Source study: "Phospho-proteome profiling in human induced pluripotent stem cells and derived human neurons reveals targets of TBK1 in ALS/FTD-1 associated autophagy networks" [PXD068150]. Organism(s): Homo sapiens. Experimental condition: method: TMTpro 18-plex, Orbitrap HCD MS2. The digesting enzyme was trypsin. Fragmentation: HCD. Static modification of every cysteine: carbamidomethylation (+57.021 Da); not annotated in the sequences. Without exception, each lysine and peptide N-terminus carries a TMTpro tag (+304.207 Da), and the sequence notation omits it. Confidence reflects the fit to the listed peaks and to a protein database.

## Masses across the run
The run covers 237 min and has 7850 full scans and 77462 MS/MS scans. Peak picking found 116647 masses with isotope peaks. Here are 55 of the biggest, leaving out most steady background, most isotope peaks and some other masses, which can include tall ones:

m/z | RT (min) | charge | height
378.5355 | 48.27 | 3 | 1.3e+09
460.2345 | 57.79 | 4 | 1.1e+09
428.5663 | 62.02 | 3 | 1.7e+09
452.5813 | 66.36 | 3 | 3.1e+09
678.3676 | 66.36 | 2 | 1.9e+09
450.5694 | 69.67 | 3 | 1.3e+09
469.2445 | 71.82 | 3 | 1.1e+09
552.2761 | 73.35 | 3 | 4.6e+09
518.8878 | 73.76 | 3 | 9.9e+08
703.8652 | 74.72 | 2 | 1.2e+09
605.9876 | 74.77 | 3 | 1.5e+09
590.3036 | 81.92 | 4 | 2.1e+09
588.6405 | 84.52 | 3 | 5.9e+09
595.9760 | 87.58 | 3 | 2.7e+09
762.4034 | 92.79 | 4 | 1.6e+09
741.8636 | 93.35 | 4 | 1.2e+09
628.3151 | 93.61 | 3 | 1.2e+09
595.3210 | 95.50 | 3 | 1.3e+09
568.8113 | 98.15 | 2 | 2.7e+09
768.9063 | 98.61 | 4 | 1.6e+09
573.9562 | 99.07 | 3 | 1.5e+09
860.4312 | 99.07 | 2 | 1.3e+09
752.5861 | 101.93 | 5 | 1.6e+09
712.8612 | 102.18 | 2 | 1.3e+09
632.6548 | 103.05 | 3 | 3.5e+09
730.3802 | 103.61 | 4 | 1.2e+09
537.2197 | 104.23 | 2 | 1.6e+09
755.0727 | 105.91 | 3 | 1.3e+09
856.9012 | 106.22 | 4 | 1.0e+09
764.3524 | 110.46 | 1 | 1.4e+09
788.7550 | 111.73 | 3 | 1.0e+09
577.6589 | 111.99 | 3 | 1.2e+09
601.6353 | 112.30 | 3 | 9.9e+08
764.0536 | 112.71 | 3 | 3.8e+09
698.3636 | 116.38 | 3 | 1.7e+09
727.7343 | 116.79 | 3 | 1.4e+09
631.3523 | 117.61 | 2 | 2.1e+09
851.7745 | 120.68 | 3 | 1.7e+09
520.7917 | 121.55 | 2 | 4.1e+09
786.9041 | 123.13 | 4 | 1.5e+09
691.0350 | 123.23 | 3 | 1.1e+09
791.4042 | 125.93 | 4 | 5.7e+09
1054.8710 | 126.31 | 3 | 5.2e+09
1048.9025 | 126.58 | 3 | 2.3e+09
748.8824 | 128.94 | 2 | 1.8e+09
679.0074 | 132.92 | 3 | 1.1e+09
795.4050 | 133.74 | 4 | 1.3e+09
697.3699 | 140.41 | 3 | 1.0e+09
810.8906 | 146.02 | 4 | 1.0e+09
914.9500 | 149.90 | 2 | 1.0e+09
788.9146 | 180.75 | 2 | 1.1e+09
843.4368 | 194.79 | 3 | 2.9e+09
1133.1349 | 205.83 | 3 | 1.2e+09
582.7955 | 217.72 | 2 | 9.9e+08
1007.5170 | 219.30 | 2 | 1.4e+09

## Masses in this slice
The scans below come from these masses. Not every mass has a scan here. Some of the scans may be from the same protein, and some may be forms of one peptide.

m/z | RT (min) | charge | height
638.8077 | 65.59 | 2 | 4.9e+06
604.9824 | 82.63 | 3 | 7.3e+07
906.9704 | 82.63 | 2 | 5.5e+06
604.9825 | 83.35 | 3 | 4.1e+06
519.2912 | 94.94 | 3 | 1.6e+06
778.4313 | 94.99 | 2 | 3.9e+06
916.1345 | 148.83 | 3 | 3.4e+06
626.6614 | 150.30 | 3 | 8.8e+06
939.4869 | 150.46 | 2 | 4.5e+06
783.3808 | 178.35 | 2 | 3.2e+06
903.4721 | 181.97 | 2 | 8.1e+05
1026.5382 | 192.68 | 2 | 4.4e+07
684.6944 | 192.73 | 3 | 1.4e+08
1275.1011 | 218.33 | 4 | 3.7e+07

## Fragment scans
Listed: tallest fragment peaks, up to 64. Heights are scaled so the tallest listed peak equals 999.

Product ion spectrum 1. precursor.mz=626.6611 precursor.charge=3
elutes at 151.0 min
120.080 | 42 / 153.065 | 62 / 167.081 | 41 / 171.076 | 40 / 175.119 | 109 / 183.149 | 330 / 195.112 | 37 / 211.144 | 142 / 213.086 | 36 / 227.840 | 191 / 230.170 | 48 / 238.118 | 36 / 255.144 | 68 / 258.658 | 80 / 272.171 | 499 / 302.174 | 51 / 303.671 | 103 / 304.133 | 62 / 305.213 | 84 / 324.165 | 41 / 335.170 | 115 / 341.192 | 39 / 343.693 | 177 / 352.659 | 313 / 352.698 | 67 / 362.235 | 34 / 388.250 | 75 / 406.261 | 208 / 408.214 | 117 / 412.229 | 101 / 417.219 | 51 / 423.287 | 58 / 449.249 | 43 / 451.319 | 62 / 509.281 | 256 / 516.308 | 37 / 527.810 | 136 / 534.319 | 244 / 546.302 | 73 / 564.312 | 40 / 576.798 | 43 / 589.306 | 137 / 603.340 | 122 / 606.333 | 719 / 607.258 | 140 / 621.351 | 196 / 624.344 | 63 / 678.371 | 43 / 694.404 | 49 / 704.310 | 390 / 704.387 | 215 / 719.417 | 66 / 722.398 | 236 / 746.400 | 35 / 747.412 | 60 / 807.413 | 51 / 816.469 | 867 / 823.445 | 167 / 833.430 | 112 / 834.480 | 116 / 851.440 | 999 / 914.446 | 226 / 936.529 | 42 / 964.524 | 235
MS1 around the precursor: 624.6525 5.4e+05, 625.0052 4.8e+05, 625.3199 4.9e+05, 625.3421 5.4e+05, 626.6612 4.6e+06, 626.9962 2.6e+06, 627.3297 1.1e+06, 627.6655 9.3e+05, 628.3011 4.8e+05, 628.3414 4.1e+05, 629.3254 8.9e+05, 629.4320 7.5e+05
Assigned peaks: {"175.119": "y(1)", "272.171": "y(2)", "607.258": "y(5)", "304.133": "y(5)^2", "704.310": "y(6)", "352.659": "y(6)^2", "914.446": "y(8)", "406.261": "b(1)", "534.319": "b(2)", "621.351": "b(3)", "722.398": "b(4)", "851.440": "b(5)", "964.524": "b(6)", "255.144": "y(2)-NH3", "341.192": "y(3)-H3PO4", "412.229": "y(4)-H3PO4", "509.281": "y(5)-H3PO4", "606.333": "y(6)-H3PO4", "303.671": "y(6)-H3PO4^2", "719.417": "y(7)-H3PO4", "816.469": "y(8)-H3PO4", "516.308": "b(2)-H2O", "603.340": "b(3)-H2O", "704.387": "b(4)-H2O", "833.430": "b(5)-H2O", "694.404": "a(4)", "823.445": "a(5)", "936.529": "a(6)", "183.149": "int IP-CO", "195.112": "int PP", "211.144": "int IP", "305.213": "tag ion"}
Possible identities: {"TQSTEIPLPPAS(+79.97)PR": "almost certain, 99%"}

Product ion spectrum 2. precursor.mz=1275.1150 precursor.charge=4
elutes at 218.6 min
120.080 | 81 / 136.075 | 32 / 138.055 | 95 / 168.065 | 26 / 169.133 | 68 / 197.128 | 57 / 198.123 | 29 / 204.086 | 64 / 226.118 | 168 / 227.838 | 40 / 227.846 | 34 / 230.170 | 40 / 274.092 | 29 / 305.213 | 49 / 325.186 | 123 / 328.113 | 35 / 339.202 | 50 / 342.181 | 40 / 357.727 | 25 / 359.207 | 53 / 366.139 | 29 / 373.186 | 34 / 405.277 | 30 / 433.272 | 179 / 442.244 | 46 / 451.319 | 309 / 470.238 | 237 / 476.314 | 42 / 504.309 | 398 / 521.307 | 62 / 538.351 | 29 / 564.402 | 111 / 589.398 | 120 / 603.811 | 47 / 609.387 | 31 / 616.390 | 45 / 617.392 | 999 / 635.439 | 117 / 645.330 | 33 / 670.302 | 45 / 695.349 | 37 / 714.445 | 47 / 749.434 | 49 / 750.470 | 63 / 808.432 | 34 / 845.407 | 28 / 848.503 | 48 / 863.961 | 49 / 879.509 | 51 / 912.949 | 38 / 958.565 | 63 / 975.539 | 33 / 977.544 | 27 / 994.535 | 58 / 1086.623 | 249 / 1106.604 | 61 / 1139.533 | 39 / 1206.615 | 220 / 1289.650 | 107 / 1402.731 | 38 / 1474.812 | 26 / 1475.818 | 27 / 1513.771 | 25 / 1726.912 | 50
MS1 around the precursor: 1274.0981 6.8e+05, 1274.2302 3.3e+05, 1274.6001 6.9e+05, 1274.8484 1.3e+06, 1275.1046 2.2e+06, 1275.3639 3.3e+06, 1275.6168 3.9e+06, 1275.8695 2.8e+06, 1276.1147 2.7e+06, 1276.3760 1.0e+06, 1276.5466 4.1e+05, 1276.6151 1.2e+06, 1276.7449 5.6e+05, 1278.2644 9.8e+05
Assigned peaks: {"451.319": "y(1)", "564.402": "y(2)", "635.439": "y(3)", "750.470": "y(4)", "879.509": "y(5)", "994.535": "y(6)", "1206.615": "y(8)", "603.811": "y(8)^2", "912.949": "y(13)^2", "433.272": "b(1)", "504.309": "b(2)", "617.392": "b(3)", "714.445": "b(4)", "958.565": "b(6)", "1086.623": "b(7)", "1289.650": "y(9)-H3PO4", "645.330": "y(9)-H3PO4^2", "1402.731": "y(10)-H3PO4", "1726.912": "y(13)-H3PO4", "863.961": "y(13)-H3PO4^2", "405.277": "a(1)", "476.314": "a(2)", "589.398": "a(3)", "169.133": "int PV-CO", "197.128": "int PV", "198.123": "int QP-CO", "226.118": "int QP", "325.186": "int PVQ", "328.113": "int PDD", "339.202": "int PQI", "342.181": "int PPF", "373.186": "int PFQ", "470.238": "int PPFQ", "670.302": "int PQITDD", "695.349": "int PPFQPQ", "120.080": "F immonium", "136.075": "Y immonium", "305.213": "tag ion"}
Possible identities: {"QALPPFQPQITDDYGLDNFDTQFTSEPVQLT(+79.97)PDDEDAIK": "highly likely, 90%"}

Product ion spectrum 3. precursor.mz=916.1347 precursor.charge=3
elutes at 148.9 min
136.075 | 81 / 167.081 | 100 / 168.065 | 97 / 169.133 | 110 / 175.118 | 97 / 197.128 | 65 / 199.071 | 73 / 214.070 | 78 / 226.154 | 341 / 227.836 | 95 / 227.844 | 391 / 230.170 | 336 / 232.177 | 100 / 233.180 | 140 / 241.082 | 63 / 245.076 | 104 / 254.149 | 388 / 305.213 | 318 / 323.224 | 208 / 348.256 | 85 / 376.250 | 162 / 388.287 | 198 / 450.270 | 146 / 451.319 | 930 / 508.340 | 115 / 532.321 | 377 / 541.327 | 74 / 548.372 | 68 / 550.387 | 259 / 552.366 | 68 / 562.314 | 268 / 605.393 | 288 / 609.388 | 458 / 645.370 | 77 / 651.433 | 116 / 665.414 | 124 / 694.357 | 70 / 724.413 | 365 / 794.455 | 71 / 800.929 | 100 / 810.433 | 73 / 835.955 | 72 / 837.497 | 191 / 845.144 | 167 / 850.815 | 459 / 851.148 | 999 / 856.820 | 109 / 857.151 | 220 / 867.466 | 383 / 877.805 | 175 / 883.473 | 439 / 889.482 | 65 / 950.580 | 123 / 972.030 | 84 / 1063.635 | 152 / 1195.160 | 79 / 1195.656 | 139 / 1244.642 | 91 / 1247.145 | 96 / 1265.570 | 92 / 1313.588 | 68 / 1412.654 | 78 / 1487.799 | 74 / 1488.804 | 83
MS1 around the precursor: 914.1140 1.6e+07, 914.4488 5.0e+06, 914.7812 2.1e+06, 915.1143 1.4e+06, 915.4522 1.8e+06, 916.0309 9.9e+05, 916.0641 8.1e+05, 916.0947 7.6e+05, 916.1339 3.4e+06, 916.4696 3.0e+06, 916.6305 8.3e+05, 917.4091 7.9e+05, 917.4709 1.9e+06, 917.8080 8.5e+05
Assigned peaks: {"451.319": "y(1)", "552.366": "y(2)", "609.388": "y(3)", "724.413": "y(4)", "837.497": "y(5)", "950.580": "y(6)", "376.250": "b(1)", "562.314": "b(3)", "694.357": "b(7)^2", "1487.799": "y(11)-H3PO4", "1063.635": "b(5)-H3PO4", "532.321": "b(5)-H3PO4^2", "645.370": "b(7)-H3PO4^2", "348.256": "a(1)", "883.473": "p-H3PO4^3", "305.213": "tag ion", "1488.804": "y(11)-H3PO4 iso1"}
Possible identities: {"AADKS(+79.97)PES(+79.97)QNLIDGTK": "almost certain, 99%"}

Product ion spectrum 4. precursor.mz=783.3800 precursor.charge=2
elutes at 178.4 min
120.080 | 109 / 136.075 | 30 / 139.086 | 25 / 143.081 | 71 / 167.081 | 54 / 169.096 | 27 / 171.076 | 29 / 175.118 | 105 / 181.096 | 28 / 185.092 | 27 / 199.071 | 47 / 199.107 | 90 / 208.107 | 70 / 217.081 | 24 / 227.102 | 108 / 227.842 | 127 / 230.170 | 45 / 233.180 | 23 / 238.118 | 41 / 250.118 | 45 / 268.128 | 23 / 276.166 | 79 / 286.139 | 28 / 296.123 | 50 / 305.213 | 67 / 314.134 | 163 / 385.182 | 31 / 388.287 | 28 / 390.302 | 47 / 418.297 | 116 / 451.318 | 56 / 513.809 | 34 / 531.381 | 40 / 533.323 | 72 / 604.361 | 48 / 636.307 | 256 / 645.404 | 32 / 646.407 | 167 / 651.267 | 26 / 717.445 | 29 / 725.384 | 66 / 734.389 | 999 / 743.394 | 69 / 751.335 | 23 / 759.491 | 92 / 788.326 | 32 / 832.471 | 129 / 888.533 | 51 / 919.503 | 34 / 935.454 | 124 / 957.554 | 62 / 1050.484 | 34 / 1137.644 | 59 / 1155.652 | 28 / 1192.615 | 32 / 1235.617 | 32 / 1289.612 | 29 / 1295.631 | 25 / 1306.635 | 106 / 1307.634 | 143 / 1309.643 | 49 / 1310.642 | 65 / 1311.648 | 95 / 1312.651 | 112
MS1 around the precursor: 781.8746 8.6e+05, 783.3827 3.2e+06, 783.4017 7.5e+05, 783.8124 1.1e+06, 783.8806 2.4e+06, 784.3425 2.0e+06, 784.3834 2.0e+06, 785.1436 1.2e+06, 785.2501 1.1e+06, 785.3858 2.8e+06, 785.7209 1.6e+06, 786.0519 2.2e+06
Assigned peaks: {"175.118": "y(1)", "276.166": "y(2)", "418.297": "b(1)", "533.323": "b(2)", "604.361": "b(3)", "717.445": "b(4)", "832.471": "b(5)", "919.503": "b(6)", "636.307": "y(6)-H3PO4", "751.335": "y(7)-H3PO4", "935.454": "y(9)-H3PO4", "1050.484": "y(10)-H3PO4", "1192.615": "b(9)-H3PO4", "390.302": "a(1)", "734.389": "p-H3PO4^2", "120.080": "F immonium", "305.213": "tag ion"}
Possible identities: {"LDALDSFGS(+79.97)TR": "highly likely, 95%"}

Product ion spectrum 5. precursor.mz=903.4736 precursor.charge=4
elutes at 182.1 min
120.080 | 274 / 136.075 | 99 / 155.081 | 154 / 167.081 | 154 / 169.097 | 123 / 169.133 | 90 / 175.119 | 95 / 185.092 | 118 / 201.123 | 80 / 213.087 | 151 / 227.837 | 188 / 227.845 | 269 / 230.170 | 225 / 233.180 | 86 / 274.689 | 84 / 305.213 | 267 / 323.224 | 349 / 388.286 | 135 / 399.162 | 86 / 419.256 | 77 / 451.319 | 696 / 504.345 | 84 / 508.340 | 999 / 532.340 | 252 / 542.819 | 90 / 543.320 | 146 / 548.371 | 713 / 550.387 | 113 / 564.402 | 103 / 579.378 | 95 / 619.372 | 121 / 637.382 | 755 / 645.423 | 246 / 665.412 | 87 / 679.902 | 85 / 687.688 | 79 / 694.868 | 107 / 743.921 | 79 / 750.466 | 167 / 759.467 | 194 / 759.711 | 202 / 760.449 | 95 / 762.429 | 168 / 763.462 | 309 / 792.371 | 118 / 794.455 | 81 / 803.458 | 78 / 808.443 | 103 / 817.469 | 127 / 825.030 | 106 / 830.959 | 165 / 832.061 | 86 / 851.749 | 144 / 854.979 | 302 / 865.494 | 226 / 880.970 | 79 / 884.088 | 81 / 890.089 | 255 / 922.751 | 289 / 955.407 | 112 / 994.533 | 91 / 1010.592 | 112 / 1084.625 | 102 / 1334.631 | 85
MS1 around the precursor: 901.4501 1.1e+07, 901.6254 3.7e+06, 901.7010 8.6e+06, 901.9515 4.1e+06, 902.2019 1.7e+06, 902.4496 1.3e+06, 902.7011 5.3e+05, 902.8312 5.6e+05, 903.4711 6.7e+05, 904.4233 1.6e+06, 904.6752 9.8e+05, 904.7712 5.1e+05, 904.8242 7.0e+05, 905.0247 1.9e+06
Assigned peaks: {"451.319": "y(1)", "548.371": "y(2)", "274.689": "y(2)^2", "760.449": "y(4)", "817.469": "y(5)", "1084.625": "y(8)", "542.819": "y(8)^2", "532.340": "b(3)", "645.423": "b(4)", "759.467": "b(6)", "1010.592": "b(9)-H3PO4", "504.345": "a(3)", "305.213": "tag ion"}
Possible identities: {"AGVLGGPAT(+79.97)PASGPGPASAEPAVTEPGLGPDPK": "more likely than not, 75%", "AGVLGGPATPAS(+79.97)GPGPASAEPAVTEPGLGPDPK": "less likely, 5%"}
The doubt is over which residue is modified.

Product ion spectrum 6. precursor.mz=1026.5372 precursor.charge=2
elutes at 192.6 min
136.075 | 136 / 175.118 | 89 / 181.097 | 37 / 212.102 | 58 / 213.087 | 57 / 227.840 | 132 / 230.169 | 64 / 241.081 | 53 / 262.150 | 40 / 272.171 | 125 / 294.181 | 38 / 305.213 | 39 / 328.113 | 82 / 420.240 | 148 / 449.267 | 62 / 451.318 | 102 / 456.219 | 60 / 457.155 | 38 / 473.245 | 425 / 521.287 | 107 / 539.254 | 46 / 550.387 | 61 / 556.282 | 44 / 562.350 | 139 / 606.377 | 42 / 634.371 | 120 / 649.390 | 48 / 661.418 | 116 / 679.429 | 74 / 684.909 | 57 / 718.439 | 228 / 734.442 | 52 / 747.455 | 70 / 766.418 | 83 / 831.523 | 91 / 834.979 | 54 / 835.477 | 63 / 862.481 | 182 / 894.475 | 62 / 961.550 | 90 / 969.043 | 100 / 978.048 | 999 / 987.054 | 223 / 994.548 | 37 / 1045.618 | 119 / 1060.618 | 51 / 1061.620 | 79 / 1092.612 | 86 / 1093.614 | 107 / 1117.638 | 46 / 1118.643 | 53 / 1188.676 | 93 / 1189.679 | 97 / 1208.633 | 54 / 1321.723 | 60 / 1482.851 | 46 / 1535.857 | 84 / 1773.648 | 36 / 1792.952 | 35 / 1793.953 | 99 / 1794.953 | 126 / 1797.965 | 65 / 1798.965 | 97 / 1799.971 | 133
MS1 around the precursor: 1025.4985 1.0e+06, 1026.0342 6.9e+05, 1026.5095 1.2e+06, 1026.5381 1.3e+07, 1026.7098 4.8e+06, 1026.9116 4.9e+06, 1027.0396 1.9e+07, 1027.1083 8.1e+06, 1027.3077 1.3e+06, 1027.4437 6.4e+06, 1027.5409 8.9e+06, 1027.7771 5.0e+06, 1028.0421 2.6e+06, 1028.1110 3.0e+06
Assigned peaks: {"175.118": "y(1)", "262.150": "y(2)", "473.245": "y(4)", "420.240": "b(1)", "521.287": "b(2)", "634.371": "b(3)", "747.455": "b(4)", "862.481": "b(5)", "961.550": "b(6)", "1060.618": "b(7)", "1117.638": "b(8)", "1188.676": "b(9)", "456.219": "y(4)-NH3", "556.282": "y(5)-H3PO4", "766.418": "y(7)-H3PO4", "894.475": "y(9)-H3PO4", "1092.612": "y(11)-H3PO4", "606.377": "a(3)", "305.213": "tag ion", "1093.614": "y(11)-H3PO4 iso1", "1118.643": "b(8) iso1", "1189.679": "b(9) iso1"}
Possible identities: {"DTIIDVVGAPLT(+79.97)PNSR": "almost certain, 99%"}

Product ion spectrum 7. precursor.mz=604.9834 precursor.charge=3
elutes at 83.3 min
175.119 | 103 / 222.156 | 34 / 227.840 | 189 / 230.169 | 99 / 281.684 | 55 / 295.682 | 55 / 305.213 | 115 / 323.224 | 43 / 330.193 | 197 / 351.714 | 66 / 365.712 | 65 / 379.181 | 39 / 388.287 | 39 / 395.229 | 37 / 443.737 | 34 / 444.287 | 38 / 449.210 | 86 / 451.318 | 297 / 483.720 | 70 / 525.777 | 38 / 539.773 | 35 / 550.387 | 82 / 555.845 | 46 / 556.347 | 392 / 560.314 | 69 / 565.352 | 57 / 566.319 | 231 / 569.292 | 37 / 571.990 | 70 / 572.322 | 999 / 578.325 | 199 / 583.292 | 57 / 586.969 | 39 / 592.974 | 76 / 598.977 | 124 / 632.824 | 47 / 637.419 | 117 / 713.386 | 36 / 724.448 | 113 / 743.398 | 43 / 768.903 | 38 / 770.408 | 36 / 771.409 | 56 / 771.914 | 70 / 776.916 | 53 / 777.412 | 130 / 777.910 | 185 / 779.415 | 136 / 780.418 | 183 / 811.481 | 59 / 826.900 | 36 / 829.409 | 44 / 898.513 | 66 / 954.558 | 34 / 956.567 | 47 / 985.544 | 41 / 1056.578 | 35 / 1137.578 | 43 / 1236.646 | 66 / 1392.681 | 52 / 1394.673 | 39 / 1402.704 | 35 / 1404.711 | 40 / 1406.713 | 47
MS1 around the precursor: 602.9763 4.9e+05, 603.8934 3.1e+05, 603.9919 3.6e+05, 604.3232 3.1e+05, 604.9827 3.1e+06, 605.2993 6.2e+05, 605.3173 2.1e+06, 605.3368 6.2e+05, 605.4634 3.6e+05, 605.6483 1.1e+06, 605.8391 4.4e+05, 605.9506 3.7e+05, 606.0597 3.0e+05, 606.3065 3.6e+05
Assigned peaks: {"451.318": "y(1)", "550.387": "y(2)", "637.419": "y(3)", "724.448": "y(4)", "811.481": "y(5)", "898.513": "y(6)", "985.544": "y(7)", "1056.578": "y(8)", "295.682": "b(2)^2", "379.181": "b(3)^2", "330.193": "b(3)-H3PO4^2", "365.712": "b(4)-H3PO4^2", "449.210": "b(5)-H2O^2", "539.773": "b(8)-H3PO4^2", "583.292": "b(9)-H3PO4^2", "632.824": "b(10)-H3PO4^2", "572.322": "p-H3PO4^3", "598.977": "p-H2O^3", "305.213": "tag ion"}
Possible identities: {"RES(+79.97)ASSSSSVK": "almost certain, 99%"}

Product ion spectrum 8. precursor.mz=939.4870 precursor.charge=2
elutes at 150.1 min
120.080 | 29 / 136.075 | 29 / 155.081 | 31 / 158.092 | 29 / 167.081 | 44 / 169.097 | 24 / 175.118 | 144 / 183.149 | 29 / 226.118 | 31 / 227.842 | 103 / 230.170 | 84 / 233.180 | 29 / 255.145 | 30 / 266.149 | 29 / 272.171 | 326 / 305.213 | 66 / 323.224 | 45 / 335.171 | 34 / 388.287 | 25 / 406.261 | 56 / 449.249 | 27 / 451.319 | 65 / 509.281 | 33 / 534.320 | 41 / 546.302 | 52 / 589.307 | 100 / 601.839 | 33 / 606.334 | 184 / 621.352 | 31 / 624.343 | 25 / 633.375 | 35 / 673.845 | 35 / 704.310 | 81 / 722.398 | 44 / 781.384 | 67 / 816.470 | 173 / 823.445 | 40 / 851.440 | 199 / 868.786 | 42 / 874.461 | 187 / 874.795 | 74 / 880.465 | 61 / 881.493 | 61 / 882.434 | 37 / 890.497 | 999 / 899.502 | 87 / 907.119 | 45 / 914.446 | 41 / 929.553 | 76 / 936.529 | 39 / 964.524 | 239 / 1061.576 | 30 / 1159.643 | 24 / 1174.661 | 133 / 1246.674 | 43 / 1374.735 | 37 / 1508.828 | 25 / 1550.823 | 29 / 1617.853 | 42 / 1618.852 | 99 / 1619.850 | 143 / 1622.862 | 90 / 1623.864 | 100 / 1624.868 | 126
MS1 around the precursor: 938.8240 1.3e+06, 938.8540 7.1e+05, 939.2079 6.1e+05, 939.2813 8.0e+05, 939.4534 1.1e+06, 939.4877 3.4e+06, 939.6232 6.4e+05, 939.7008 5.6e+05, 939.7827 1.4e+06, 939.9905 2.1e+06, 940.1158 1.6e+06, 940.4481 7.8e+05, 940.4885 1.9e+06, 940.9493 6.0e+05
Same neutral mass as scan 1, in a different charge state. The peaks in common include scan 1's b(3), b(4), b(5), b(6), y(1), y(2), y(6) and y(8).
Assigned peaks: {"175.118": "y(1)", "272.171": "y(2)", "704.310": "y(6)", "914.446": "y(8)", "406.261": "b(1)", "534.320": "b(2)", "621.352": "b(3)", "722.398": "b(4)", "851.440": "b(5)", "964.524": "b(6)", "1061.576": "b(7)", "1174.661": "b(8)", "158.092": "y(1)-NH3", "255.145": "y(2)-NH3", "509.281": "y(5)-H3PO4", "606.334": "y(6)-H3PO4", "816.470": "y(8)-H3PO4", "929.553": "y(9)-H3PO4", "1159.643": "y(11)-H3PO4", "1246.674": "y(12)-H3PO4", "1374.735": "y(13)-H3PO4", "1508.828": "b(12)-H3PO4", "823.445": "a(5)", "936.529": "a(6)", "890.497": "p-H3PO4^2", "169.097": "int PA", "266.149": "int PPA", "305.213": "tag ion"}
Possible identities: {"TQSTEIPLPPAS(+79.97)PR": "almost certain, 99%"}

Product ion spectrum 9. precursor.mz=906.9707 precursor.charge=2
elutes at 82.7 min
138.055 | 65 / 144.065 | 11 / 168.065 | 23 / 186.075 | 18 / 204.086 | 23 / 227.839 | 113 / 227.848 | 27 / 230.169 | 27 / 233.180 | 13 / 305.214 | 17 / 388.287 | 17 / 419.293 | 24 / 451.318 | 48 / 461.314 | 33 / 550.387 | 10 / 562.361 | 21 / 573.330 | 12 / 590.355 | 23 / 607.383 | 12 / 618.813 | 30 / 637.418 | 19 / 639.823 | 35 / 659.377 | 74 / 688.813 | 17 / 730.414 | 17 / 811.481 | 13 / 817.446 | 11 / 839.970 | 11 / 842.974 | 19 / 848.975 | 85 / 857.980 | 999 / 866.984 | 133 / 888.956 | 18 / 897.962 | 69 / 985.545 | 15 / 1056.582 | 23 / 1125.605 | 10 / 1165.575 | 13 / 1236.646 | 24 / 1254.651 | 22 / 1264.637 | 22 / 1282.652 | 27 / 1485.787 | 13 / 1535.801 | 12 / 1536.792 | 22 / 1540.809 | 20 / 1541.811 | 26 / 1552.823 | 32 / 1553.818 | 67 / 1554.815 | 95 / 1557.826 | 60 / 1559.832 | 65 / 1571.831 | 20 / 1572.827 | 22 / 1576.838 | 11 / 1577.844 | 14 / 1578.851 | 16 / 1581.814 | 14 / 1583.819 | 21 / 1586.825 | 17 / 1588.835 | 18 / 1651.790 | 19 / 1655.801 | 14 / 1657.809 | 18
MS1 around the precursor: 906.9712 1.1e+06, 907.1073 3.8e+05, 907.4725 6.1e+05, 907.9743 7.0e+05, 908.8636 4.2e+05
The same neutral mass as scan 7, in a different charge state. The peaks in common include that scan's y(1), y(2), y(3), y(5), y(7) and y(8).
Assigned peaks: {"451.318": "y(1)", "550.387": "y(2)", "637.418": "y(3)", "811.481": "y(5)", "985.545": "y(7)", "1056.582": "y(8)", "461.314": "b(1)", "590.355": "b(2)", "1125.605": "y(9)-H3PO4", "1254.651": "y(10)-H3PO4", "573.330": "b(2)-NH3", "659.377": "b(3)-H3PO4", "730.414": "b(4)-H3PO4", "817.446": "b(5)-H3PO4", "1165.575": "b(9)-H3PO4", "1264.637": "b(10)-H3PO4", "562.361": "a(2)", "857.980": "p-H3PO4^2", "897.962": "p-H2O^2", "305.214": "tag ion"}
Possible identities: {"RES(+79.97)ASSSSSVK": "almost certain, 99%"}

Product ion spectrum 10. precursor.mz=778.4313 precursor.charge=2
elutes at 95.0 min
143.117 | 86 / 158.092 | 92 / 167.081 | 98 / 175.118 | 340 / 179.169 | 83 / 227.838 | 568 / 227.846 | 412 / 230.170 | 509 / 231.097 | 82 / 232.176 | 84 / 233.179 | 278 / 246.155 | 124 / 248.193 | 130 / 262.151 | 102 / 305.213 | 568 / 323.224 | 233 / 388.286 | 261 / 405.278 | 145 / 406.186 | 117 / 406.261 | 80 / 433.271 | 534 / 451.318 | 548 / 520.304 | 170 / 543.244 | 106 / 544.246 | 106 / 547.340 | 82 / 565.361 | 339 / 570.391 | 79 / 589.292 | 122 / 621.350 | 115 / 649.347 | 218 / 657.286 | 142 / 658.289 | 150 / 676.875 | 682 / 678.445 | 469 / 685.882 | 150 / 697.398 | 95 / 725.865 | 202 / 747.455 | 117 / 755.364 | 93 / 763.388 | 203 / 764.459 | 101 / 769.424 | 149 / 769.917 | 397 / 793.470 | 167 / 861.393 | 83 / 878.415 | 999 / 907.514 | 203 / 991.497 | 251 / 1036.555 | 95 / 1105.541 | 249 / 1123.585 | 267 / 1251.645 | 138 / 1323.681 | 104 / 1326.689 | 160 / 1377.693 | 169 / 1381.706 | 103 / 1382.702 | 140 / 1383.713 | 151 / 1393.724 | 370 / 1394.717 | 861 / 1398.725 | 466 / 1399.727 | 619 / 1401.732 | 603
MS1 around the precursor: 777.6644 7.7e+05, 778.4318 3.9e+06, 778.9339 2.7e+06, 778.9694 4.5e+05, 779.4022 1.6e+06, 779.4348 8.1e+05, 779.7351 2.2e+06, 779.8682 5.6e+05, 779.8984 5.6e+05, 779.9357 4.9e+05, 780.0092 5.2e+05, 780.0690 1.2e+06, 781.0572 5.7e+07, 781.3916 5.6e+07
Assigned peaks: {"451.318": "y(1)", "565.361": "y(2)", "678.445": "y(3)", "793.470": "y(4)", "907.514": "y(5)", "1036.555": "y(6)", "1123.585": "y(7)", "433.271": "b(1)", "520.304": "b(2)", "649.347": "b(3)", "763.388": "b(4)", "878.415": "b(5)", "991.497": "b(6)", "1105.541": "b(7)", "861.393": "b(5)-NH3", "405.278": "a(1)", "621.350": "a(3)", "769.424": "p-H2O^2", "769.917": "p-NH3^2", "305.213": "tag ion"}
Possible identities: {"QSENDLNK": "almost certain, 99%"}

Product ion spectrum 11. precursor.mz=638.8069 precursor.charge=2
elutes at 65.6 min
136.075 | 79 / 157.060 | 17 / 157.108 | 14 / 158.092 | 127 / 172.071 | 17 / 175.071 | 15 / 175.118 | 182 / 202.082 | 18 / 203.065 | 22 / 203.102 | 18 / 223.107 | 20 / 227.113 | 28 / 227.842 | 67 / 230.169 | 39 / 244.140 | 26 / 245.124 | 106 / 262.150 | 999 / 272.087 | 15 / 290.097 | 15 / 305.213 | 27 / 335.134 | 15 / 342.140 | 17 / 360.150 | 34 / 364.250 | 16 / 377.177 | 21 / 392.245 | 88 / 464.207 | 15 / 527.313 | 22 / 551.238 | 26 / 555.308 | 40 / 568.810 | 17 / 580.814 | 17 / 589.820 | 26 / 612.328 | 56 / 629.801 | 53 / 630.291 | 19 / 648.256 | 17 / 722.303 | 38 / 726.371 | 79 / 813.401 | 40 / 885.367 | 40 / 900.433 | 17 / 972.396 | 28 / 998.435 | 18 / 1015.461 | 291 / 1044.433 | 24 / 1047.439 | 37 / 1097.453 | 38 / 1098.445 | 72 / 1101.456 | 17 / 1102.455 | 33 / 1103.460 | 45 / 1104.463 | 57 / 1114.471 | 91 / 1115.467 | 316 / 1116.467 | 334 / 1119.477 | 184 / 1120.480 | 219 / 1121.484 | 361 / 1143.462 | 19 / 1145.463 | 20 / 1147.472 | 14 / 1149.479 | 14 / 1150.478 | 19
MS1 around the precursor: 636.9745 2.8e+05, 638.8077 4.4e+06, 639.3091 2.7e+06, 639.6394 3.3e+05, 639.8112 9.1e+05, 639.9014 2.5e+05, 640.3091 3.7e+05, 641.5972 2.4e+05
Assigned peaks: {"175.118": "y(1)", "262.150": "y(2)", "377.177": "y(3)", "464.207": "y(4)", "551.238": "y(5)", "722.303": "y(7)", "885.367": "y(8)", "392.245": "b(1)", "555.308": "b(2)", "612.328": "b(3)", "726.371": "b(4)", "813.401": "b(5)", "900.433": "b(6)", "1015.461": "b(7)", "157.108": "y(1)-H2O", "158.092": "y(1)-NH3", "244.140": "y(2)-H2O", "245.124": "y(2)-NH3", "360.150": "y(3)-NH3", "648.256": "y(6)-NH3", "998.435": "b(7)-NH3", "364.250": "a(1)", "527.313": "a(2)", "629.801": "p-H2O^2", "630.291": "p-NH3^2", "157.060": "int SS-H2O", "172.071": "int GN", "175.071": "int SS", "202.082": "int NS", "203.065": "int SD", "272.087": "int SSD-H2O", "290.097": "int SSD", "335.134": "int YGN", "136.075": "Y immonium", "305.213": "tag ion"}
Possible identities: {"SYGNSSDSR": "almost certain, 99%"}

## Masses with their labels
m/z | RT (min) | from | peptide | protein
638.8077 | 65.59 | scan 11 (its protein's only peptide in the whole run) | SYGNSSDSR | SELENOK (rests on one peptide)
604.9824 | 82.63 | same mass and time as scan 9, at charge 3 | RES(+79.97)ASSSSSVK | DMAP1
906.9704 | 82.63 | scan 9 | RES(+79.97)ASSSSSVK | DMAP1
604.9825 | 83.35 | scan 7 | RES(+79.97)ASSSSSVK | DMAP1
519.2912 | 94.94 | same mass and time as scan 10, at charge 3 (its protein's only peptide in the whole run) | QSENDLNK | ZC4H2 (rests on one peptide)
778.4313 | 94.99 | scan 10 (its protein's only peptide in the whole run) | QSENDLNK | ZC4H2 (rests on one peptide)
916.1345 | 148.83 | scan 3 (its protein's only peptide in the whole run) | AADKS(+79.97)PES(+79.97)QNLIDGTK | ZNF532 (rests on one peptide)
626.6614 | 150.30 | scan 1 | TQSTEIPLPPAS(+79.97)PR | WNK3
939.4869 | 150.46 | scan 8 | TQSTEIPLPPAS(+79.97)PR | WNK3
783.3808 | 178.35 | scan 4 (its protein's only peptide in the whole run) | LDALDSFGS(+79.97)TR | ZC3H7B (rests on one peptide)
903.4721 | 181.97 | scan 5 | AGVLGGPAT(+79.97)PASGPGPASAEPAVTEPGLGPDPK (site uncertain) | DMAP1
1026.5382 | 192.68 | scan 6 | DTIIDVVGAPLT(+79.97)PNSR | DMAP1
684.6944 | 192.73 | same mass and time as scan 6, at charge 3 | DTIIDVVGAPLT(+79.97)PNSR | DMAP1
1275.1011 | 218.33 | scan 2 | QALPPFQPQITDDYGLDNFDTQFTSEPVQLT(+79.97)PDDEDAIK | PRKCZ

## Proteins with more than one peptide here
- Scans 5, 6, 7 and 9: 3 peptides of DNA methyltransferase 1-associated protein 1 (DMAP1, Q9NPF5). These scans cover residues 401-449 and 452-462 of its 467 residues.